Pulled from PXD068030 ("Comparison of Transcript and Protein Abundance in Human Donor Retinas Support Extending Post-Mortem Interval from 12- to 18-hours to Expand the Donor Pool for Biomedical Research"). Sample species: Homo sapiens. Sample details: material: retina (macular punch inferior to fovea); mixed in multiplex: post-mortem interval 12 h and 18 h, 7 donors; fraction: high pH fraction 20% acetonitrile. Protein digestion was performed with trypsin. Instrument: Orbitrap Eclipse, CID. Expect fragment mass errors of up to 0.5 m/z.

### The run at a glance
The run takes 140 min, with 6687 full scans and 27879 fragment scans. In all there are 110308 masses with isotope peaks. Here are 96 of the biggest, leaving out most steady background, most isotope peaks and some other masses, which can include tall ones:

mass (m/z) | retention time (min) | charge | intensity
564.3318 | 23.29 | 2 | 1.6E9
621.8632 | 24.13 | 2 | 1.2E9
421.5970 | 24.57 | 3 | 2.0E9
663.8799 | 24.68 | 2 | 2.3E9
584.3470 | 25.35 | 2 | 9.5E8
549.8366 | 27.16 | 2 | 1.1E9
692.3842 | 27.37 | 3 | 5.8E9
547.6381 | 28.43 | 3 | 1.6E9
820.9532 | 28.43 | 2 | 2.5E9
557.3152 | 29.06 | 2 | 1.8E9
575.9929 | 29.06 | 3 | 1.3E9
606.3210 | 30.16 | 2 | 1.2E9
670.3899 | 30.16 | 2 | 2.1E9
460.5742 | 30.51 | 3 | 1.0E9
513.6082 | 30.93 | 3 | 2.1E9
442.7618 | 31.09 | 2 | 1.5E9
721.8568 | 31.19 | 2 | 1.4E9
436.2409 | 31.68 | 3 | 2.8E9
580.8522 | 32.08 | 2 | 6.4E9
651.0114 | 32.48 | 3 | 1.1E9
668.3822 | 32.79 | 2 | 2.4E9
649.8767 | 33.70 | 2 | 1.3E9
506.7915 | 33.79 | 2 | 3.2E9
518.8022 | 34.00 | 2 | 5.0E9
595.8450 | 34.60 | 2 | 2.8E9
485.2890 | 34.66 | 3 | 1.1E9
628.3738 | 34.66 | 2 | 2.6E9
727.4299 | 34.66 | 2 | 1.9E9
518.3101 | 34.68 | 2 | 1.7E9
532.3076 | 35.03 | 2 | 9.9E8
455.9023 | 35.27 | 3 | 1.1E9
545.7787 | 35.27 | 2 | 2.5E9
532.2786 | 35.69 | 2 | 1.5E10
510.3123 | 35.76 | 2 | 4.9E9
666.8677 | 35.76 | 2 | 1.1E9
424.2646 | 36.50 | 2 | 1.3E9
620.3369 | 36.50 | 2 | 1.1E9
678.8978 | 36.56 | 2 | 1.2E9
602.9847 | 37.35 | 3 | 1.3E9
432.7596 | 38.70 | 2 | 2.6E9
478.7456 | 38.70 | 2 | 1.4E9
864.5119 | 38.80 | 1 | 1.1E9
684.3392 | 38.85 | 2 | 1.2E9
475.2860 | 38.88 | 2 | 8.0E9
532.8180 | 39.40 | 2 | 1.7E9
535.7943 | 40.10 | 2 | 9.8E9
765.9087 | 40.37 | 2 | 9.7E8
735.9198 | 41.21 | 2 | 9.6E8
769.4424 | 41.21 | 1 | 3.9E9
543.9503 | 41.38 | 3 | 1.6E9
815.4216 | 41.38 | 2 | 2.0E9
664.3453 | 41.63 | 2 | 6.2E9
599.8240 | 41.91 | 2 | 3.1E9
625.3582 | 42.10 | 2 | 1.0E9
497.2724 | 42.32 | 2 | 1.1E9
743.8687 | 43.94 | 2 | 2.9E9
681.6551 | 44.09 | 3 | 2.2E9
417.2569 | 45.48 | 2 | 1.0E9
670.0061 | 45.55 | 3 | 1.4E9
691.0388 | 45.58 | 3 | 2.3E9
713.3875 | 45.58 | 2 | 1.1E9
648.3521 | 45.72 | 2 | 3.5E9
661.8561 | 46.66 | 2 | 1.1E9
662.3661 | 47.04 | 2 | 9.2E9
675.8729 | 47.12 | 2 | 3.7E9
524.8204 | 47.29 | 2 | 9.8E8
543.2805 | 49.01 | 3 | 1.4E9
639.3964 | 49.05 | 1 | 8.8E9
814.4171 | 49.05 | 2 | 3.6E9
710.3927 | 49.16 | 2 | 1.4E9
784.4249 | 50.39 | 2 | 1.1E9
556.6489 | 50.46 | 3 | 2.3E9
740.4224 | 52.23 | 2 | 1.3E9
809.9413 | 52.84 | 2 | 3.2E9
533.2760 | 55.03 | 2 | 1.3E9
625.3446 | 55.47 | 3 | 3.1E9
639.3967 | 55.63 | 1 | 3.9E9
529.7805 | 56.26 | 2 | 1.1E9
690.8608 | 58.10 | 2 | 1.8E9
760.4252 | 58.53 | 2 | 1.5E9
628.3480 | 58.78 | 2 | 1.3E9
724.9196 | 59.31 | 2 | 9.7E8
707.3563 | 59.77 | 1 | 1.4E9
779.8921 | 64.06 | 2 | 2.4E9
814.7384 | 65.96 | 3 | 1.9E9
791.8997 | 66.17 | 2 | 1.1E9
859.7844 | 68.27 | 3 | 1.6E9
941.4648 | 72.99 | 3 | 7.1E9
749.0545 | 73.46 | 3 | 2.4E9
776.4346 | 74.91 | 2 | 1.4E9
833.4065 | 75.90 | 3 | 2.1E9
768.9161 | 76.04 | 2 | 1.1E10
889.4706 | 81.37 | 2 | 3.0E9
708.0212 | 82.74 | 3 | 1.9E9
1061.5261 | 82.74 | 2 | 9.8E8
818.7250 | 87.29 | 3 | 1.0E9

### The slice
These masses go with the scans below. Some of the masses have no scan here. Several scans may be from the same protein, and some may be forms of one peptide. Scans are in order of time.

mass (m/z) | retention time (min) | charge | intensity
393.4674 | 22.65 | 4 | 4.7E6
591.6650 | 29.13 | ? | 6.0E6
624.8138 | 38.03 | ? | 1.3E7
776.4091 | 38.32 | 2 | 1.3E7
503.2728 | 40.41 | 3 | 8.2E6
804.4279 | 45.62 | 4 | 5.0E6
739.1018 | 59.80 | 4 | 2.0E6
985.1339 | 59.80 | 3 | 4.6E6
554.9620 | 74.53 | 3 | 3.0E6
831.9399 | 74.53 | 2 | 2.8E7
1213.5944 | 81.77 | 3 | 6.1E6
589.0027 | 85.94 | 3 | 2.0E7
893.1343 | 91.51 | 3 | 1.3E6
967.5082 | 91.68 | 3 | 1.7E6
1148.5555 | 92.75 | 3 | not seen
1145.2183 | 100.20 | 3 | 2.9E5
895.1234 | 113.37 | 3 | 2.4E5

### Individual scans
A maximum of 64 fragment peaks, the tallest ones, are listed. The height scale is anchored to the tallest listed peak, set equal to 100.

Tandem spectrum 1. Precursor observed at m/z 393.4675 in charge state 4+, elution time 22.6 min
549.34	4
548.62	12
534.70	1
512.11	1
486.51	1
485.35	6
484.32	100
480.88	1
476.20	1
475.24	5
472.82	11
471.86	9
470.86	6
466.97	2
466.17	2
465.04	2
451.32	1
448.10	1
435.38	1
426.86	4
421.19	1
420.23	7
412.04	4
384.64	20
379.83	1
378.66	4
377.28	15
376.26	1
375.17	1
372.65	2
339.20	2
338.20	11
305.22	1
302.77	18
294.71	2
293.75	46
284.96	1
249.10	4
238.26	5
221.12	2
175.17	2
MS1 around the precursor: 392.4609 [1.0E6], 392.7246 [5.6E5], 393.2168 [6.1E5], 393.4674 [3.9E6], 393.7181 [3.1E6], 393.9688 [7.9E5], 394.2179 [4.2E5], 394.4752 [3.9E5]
Interpretation: [TMTpro]-DK[TMTpro]DEHYR
Confidence in the match: 98%
Other contenders: -
From: Uncharacterized protein C6orf136 (C6orf136, Q5SQH8)
What each peak is:
175.17: y1
238.26: y3++
293.75: y4-H2O++
302.77: y4++
338.20: y2
384.64: y6+++
420.23: b1
421.19: b1 M+1
426.86: b2++
475.24: y3
476.20: y3 M+1
484.32: b3++
548.62: b4++

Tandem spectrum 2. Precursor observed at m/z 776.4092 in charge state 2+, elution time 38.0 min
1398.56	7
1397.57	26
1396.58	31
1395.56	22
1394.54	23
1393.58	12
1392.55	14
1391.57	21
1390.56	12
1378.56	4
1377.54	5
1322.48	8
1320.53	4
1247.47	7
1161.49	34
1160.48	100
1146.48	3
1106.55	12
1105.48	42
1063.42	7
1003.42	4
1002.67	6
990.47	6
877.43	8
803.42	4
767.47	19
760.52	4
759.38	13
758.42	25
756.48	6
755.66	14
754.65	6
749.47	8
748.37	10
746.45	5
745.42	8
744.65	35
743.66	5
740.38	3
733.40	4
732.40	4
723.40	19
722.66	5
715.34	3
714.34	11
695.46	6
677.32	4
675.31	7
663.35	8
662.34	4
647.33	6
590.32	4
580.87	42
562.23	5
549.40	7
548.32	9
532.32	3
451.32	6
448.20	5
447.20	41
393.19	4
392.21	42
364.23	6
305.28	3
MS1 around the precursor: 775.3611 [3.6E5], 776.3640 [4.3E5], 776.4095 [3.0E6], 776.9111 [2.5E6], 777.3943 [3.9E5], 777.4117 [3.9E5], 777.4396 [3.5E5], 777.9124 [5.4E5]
Interpretation: [TMTpro]-SPPYQLDSQGR
Confidence in the match: 99%
Other contenders: -
From: Basal cell adhesion molecule (BCAM, P50895)
What each peak is:
364.23: a1
392.21: b1
393.19: b1 M+1
447.20: y4
448.20: y4 M+1
532.32: y9++
562.23: y5
580.87: y10++
675.31: y6
767.47: precursor-H2O++
803.42: y7
877.43: b5
990.47: b6
1063.42: y9
1105.48: b7
1106.55: b7 M+1
1160.48: y10
1161.49: y10 M+1
1320.53: b9
1377.54: b10
1378.56: b10 M+1

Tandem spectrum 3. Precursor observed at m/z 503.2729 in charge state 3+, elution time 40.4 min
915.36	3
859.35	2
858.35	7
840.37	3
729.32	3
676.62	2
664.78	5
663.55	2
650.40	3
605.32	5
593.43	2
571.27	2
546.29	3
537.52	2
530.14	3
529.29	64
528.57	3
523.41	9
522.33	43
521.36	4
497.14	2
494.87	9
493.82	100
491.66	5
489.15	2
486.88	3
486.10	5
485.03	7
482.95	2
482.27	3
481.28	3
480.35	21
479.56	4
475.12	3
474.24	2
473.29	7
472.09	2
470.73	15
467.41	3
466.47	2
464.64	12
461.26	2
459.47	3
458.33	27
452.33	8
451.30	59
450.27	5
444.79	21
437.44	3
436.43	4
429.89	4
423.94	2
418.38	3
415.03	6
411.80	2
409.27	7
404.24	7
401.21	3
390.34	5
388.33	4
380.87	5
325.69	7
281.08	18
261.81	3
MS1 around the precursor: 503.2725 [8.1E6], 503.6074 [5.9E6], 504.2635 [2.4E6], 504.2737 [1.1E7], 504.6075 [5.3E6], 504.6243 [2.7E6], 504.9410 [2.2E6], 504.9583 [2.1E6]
Interpretation: [TMTpro]-VS[Phospho]SAEGAAK[TMTpro]
Confidence in the match: 60%
Other contenders: [TMTpro]-VSS[Phospho]AEGAAK[TMTpro] 40%
From: Non-histone chromosomal protein HMG-14 (HMGN1, P05114)
What each peak is, taking the likeliest candidate:
404.24: b1
444.79: b7-H3PO4++
451.30: y1
452.33: y1 M+1
458.33: b6++
470.73: precursor-H3PO4+++
473.29: b2-H3PO4
474.24: b2-H3PO4 M+1
480.35: b8-H3PO4++
493.82: b7++
522.33: y2
523.41: y2 M+1
529.29: b8++
571.27: b2
593.43: y3
650.40: y4
729.32: b4
858.35: b5
859.35: b5 M+1
915.36: b6

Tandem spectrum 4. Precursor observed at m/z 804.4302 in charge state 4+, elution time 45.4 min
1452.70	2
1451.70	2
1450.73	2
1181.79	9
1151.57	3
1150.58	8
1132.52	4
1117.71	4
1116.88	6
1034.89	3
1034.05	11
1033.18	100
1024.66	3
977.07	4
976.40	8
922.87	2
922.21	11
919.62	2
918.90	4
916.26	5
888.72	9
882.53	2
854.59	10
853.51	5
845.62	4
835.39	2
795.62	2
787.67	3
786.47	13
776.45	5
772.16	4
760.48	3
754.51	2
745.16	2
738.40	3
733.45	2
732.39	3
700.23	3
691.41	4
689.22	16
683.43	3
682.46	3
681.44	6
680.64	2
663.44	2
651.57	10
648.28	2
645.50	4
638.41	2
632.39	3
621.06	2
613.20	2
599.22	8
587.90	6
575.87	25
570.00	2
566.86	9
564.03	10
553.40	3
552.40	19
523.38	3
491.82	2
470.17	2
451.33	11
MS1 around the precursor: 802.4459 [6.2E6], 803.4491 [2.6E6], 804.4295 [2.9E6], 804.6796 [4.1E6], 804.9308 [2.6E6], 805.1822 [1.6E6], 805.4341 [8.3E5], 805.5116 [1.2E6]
Interpretation: [TMTpro]-QAEVANQETK[TMTpro]EDLPAEN[Deamidated]GETK[TMTpro]
Confidence in the match: 98%
Other contenders: -
From: Non-histone chromosomal protein HMG-14 (HMGN1, P05114)
What each peak is:
451.33: y1
491.82: y6++
552.40: y2
553.40: y2 M+1
575.87: y8++
632.39: y9++
663.44: y3-H2O
681.44: y3
682.46: y3 M+1
732.39: b4
738.40: y4
754.51: y11++
786.47: b5-NH3
787.67: b5-NH3 M+1
853.51: y5
854.59: b10++
1033.18: b13++
1150.58: y8
1151.57: y8 M+1
1181.79: b16++

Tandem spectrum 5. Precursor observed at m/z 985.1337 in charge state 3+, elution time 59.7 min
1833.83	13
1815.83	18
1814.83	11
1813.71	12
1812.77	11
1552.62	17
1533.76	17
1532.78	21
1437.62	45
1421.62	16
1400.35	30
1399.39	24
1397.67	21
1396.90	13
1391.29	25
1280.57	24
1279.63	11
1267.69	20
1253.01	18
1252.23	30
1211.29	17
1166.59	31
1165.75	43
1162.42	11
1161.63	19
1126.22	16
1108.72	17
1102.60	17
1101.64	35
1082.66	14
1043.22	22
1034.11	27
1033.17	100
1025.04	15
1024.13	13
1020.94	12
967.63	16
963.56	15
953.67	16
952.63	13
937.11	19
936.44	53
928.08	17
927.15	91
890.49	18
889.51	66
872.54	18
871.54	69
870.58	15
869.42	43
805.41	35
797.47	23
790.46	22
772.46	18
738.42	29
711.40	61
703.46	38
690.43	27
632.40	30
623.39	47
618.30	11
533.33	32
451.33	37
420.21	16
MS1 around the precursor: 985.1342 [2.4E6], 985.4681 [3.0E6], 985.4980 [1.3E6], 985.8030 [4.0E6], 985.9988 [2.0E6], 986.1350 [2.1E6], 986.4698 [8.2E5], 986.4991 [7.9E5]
Interpretation: [TMTpro]-DLVASVPDMQGDGEDNHMDGDK[TMTpro]
Confidence in the match: 99%
Other contenders: -
From: Dr1-associated corepressor (DRAP1, Q14919)
What each peak is:
420.21: b1
451.33: y1
533.33: b2
618.30: y8++ or y14+++
623.39: y3
632.40: b3
703.46: b4
711.40: y10++
738.42: y4
772.46: b5-H2O
790.46: b5
797.47: y12++
869.42: y5
870.58: y5 M+1
871.54: b6-H2O
872.54: b6-H2O M+1
889.51: b6
890.49: b6 M+1
927.15: y14++
1024.13: y16-H2O++
1033.17: y16++
1043.22: b17++
1082.66: y17++
1101.64: b8
1102.60: b8 M+1
1108.72: b18++
1126.22: y18++
1161.63: y19++
1165.75: b19++
1211.29: y20++
1252.23: b21++
1267.69: y21++
1421.62: y10
1532.78: b12
1533.76: b12 M+1
1815.83: b15-H2O
1833.83: b15

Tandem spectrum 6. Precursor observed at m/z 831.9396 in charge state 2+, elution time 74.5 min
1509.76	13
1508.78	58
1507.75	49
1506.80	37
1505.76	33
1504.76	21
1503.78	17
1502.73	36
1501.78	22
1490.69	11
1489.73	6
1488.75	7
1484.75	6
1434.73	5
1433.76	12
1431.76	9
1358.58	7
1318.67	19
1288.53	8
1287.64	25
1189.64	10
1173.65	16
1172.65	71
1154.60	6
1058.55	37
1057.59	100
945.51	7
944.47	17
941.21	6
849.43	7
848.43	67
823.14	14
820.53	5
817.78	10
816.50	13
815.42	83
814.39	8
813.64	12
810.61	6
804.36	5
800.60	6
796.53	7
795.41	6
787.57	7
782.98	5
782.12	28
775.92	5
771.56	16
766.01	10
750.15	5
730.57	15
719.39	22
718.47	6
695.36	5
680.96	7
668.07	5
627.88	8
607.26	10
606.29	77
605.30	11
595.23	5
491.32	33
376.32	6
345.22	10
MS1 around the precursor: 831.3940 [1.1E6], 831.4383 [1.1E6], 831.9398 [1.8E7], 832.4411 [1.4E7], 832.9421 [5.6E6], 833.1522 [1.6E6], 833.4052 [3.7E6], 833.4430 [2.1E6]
Interpretation: [TMTpro]-ADDLEPIMELGR
Confidence in the match: 99%
Other contenders: -
From: Dual specificity mitogen-activated protein kinase kinase 6 (MAP2K6, P52564)
What each peak is:
345.22: y3
376.32: b1
491.32: b2
605.30: y5
606.29: b3
607.26: b3 M+1
718.47: y6
719.39: b4
815.42: y7
816.50: y7 M+1
820.53: a5
823.14: precursor-H2O++
848.43: b5
849.43: b5 M+1
944.47: y8
945.51: b6
1057.59: y9
1154.60: y10-H2O
1172.65: y10
1173.65: y10 M+1
1189.64: b8
1287.64: y11
1288.53: y11 M+1
1318.67: b9
1431.76: b10
1488.75: b11
1489.73: b11 M+1

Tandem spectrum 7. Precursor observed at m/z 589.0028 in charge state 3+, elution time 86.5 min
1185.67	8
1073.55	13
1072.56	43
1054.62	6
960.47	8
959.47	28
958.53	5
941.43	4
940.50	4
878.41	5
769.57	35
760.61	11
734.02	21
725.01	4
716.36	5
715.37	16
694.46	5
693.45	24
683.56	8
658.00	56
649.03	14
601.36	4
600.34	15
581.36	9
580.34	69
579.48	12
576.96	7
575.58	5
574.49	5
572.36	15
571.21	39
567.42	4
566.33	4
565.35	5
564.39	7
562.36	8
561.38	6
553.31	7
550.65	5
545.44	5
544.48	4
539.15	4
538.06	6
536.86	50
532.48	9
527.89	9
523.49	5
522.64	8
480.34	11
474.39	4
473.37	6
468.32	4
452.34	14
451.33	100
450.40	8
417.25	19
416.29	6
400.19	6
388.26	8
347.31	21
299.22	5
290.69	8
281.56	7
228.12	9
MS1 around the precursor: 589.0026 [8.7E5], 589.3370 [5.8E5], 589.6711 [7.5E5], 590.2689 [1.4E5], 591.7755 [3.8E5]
Interpretation: [TMTpro]-MNGSLHQELK[TMTpro]
Confidence in the match: 55%
Other contenders: -
From: DENN domain-containing protein 3 (DENND3, A2RUS2), if the peptide is right
What each peak is:
347.31: y3++
451.33: y1
452.34: y1 M+1
564.39: y2
579.48: a3
580.34: y7++
649.03: b9-H2O++
658.00: b9++
693.45: y3
958.53: y5
1072.56: b7
1073.55: b7 M+1

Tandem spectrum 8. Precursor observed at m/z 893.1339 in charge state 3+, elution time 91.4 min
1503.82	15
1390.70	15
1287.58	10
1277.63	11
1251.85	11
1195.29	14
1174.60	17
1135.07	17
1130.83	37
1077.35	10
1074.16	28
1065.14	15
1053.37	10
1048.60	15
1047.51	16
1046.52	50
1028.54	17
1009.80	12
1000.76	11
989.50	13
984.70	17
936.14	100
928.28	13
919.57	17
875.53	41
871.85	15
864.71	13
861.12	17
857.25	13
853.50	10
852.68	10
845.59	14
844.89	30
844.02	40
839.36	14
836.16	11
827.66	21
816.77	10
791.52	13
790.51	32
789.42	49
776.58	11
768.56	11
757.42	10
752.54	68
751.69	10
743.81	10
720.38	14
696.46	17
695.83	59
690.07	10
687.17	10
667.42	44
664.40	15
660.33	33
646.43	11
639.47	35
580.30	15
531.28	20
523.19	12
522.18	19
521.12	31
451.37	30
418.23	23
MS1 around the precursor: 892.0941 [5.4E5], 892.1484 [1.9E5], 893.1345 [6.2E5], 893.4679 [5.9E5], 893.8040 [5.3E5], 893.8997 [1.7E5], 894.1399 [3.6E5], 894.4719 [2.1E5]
Interpretation: [TMTpro]-LSATLEENDLLQGTVEELQDR
Confidence in the match: 99%
Other contenders: -
From: BICD family-like cargo adapter 1 (BICDL1, Q6ZP65)
What each peak is:
418.23: y3
531.28: y4
639.47: b9++
660.33: y5
695.83: b10++
752.54: b11++
789.42: y6
816.77: b12++
836.16: b13-H2O++
919.57: b6
936.14: b15-H2O++
989.50: y8
1000.76: b16-H2O++ or y17++
1009.80: b16++
1028.54: y9-H2O
1046.52: y9
1047.51: y9 M+1
1065.14: b17-H2O++
1074.16: b17++
1130.83: b18++ or y20++
1174.60: y10
1277.63: b9
1287.58: y11
1390.70: b10
1503.82: b11

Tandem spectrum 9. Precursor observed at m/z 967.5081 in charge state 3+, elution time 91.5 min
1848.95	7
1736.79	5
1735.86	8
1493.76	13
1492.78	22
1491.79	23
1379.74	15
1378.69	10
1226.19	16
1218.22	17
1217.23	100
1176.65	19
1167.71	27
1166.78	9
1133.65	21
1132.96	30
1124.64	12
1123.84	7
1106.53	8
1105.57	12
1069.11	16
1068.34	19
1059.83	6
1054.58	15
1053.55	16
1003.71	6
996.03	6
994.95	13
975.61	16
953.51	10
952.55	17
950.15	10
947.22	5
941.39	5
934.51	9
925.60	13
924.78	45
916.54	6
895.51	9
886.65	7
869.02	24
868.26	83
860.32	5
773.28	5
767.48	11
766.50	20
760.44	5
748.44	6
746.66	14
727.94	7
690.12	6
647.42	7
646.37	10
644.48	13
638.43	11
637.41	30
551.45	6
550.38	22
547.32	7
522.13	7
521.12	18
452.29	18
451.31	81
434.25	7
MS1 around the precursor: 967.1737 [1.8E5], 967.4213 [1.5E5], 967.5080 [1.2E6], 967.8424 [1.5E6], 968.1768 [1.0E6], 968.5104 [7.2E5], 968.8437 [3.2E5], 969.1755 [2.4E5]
Interpretation: [TMTpro]-EIVNSEEC[Carbamidomethyl]IINEITGEESVK[TMTpro]
Confidence in the match: 99%
Other contenders: -
From: Pre-mRNA-splicing factor SLU7 (SLU7, O95391)
What each peak is:
451.31: y1
452.29: y1 M+1
547.32: b2
550.38: y2
551.45: y2 M+1
637.41: y3
638.43: y3 M+1
646.37: b3
746.66: b10++
748.44: y4-H2O
760.44: b4
766.50: y4
767.48: y4 M+1
868.26: b12++
895.51: y5
924.78: b13++
934.51: y6-H2O
952.55: y6
953.51: y6 M+1
994.95: b15-H2O++ or b15-NH3++
1003.71: b15++
1053.55: y7
1068.34: b16++
1105.57: b7
1106.53: b7 M+1
1132.96: b17++
1166.78: y8
1378.69: b9
1491.79: b10
1492.78: b10 M+1

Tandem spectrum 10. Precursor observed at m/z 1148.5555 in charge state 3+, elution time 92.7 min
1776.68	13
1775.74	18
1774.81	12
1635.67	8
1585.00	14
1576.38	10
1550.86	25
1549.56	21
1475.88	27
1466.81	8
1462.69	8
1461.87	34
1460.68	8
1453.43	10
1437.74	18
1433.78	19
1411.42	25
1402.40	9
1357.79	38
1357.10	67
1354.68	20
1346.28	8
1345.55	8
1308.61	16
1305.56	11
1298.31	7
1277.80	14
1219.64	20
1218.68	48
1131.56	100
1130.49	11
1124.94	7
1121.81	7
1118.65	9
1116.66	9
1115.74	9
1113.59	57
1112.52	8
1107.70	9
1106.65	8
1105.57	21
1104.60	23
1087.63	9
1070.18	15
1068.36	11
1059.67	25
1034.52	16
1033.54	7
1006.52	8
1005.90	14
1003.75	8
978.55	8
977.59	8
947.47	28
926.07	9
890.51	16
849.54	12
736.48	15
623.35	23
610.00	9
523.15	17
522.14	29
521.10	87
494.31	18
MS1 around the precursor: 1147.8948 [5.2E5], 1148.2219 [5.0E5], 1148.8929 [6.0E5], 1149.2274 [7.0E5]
Interpretation: [TMTpro]-SQELQSQISQC[Carbamidomethyl]N[Deamidated]NALENSEELLEFATR
Confidence in the match: 55%
Other contenders: [TMTpro]-SQELQSQISQC[Carbamidomethyl]NN[Deamidated]ALENSEELLEFATR 40%
From: FSD1-like protein (FSD1L, Q9BXM9)
What each peak is, taking the likeliest candidate:
494.31: y4
610.00: b8++
623.35: y5
736.48: y6
849.54: y7
890.51: b5
926.07: y16++
947.47: b14++
977.59: b6
978.55: y8
1005.90: y17++
1059.67: b16-H2O++
1070.18: y18++
1087.63: b7-H2O
1104.60: y19-H2O++
1107.70: y9
1113.59: y19++
1116.66: b17-H2O++
1218.68: b8
1219.64: b8 M+1
1277.80: y22++
1298.31: b20++
1308.61: y11
1345.55: b21-H2O++
1354.68: b21++
1402.40: b22-H2O++
1411.42: b22++
1433.78: b10
1437.74: y12
1466.81: b23-H2O++
1475.88: b23++
1549.56: b24++
1550.86: y13
1585.00: b25++
1635.67: b26++

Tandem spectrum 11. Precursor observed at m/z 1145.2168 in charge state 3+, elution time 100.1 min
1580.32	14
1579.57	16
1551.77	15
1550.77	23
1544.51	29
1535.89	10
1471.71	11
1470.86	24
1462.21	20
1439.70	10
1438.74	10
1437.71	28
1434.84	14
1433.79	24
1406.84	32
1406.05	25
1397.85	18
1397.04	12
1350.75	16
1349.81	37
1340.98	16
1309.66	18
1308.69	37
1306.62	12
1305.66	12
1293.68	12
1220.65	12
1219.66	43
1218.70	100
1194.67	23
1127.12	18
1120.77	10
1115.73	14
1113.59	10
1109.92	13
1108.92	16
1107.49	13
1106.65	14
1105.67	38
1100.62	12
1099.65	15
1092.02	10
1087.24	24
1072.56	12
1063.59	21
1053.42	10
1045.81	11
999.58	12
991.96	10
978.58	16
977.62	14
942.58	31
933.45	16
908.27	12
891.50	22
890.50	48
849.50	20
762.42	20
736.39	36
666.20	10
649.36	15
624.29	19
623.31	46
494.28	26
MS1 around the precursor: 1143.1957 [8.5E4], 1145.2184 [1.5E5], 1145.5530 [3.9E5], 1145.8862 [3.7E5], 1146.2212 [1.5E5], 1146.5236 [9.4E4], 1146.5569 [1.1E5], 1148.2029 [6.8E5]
Interpretation: [TMTpro]-SQELQSQISQC[Trioxidation]NNALENSEELLEFATR
Confidence in the match: 85%
Other contenders: -
From: FSD1-like protein (FSD1L, Q9BXM9)
What each peak is:
494.28: y4
623.31: y5
624.29: y5 M+1
649.36: b3
736.39: y6
762.42: b4
849.50: y7
890.50: b5
891.50: b5 M+1
933.45: b14-H2O++
942.58: b14++
977.62: b6
978.58: y8
1063.59: b16++
1099.65: y19-H2O++
1105.67: b7
1106.65: b7 M+1
1120.77: b17++
1194.67: y10
1218.70: b8
1219.66: b8 M+1
1305.66: b9
1306.62: b9 M+1
1308.69: y11
1309.66: y11 M+1
1349.81: b21++
1433.79: b10
1434.84: b10 M+1
1437.71: y12
1438.74: y12 M+1
1470.86: b23++
1544.51: b24++
1550.77: y13
1551.77: y13 M+1

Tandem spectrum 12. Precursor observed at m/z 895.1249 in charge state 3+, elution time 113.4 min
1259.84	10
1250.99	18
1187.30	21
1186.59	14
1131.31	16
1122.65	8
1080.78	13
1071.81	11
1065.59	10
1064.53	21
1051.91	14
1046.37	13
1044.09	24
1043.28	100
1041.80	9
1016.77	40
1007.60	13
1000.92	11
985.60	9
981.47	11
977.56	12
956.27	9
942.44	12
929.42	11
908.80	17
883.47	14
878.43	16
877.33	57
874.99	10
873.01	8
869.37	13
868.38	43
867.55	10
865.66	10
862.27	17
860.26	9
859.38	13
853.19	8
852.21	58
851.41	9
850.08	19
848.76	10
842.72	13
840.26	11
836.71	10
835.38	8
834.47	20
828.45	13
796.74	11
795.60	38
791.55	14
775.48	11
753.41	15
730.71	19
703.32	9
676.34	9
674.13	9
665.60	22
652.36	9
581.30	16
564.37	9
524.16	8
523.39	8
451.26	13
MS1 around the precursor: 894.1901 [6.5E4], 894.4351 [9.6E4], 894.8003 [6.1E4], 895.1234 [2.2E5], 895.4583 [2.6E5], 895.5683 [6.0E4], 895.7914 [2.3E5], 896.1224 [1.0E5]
Interpretation: [TMTpro]-EIEVDSSPSVLEILDTAGTEQF
Confidence in the match: 90%
Other contenders: -
From: Ras-related protein Rap-2a (RAP2A, P10114) (or a close relative)
What each peak is:
581.30: y5
652.36: y6
676.34: b3
753.41: y7
775.48: b4
795.60: b12++
852.21: b13++
868.38: y8
869.37: y8 M+1
908.80: b14++
977.56: b6
981.47: y9
1016.77: b16++
1043.28: b17-H2O++
1064.53: b7
1065.59: b7 M+1
1080.78: b18++
1131.31: b19++
1259.84: b21++

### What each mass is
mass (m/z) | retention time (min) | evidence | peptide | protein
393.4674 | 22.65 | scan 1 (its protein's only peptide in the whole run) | [TMTpro]-DK[TMTpro]DEHYR | C6orf136 (rests on one peptide)
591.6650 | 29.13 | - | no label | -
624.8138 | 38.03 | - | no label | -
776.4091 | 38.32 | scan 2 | [TMTpro]-SPPYQLDSQGR | BCAM
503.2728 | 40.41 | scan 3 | [TMTpro]-VS[Phospho]SAEGAAK[TMTpro] (site uncertain) | HMGN1
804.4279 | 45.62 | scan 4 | [TMTpro]-QAEVANQETK[TMTpro]EDLPAEN[Deamidated]GETK[TMTpro] | HMGN1
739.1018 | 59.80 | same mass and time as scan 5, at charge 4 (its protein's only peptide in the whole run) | [TMTpro]-DLVASVPDMQGDGEDNHMDGDK[TMTpro] | DRAP1 (rests on one peptide)
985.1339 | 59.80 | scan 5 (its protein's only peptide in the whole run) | [TMTpro]-DLVASVPDMQGDGEDNHMDGDK[TMTpro] | DRAP1 (rests on one peptide)
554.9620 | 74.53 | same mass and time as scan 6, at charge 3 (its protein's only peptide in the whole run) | [TMTpro]-ADDLEPIMELGR | MAP2K6 (rests on one peptide)
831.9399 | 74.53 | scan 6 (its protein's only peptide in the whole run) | [TMTpro]-ADDLEPIMELGR | MAP2K6 (rests on one peptide)
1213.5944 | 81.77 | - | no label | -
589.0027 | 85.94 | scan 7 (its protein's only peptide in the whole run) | [TMTpro]-MNGSLHQELK[TMTpro] (uncertain) | DENND3, if the peptide is right (rests on one peptide)
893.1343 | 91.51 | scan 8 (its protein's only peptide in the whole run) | [TMTpro]-LSATLEENDLLQGTVEELQDR | BICDL1 (rests on one peptide)
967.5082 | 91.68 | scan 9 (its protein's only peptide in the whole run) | [TMTpro]-EIVNSEEC[Carbamidomethyl]IINEITGEESVK[TMTpro] | SLU7 (rests on one peptide)
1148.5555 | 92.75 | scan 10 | [TMTpro]-SQELQSQISQC[Carbamidomethyl]N[Deamidated]NALENSEELLEFATR (site uncertain) | FSD1L
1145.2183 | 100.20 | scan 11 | [TMTpro]-SQELQSQISQC[Trioxidation]NNALENSEELLEFATR | FSD1L
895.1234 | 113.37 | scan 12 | [TMTpro]-EIEVDSSPSVLEILDTAGTEQF | RAP2A (or a close relative)

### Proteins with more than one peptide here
- Scans 3 and 4: 2 peptides of Non-histone chromosomal protein HMG-14 (HMGN1, P05114). These scans cover residues 6-14 and 62-82 of its 100 residues.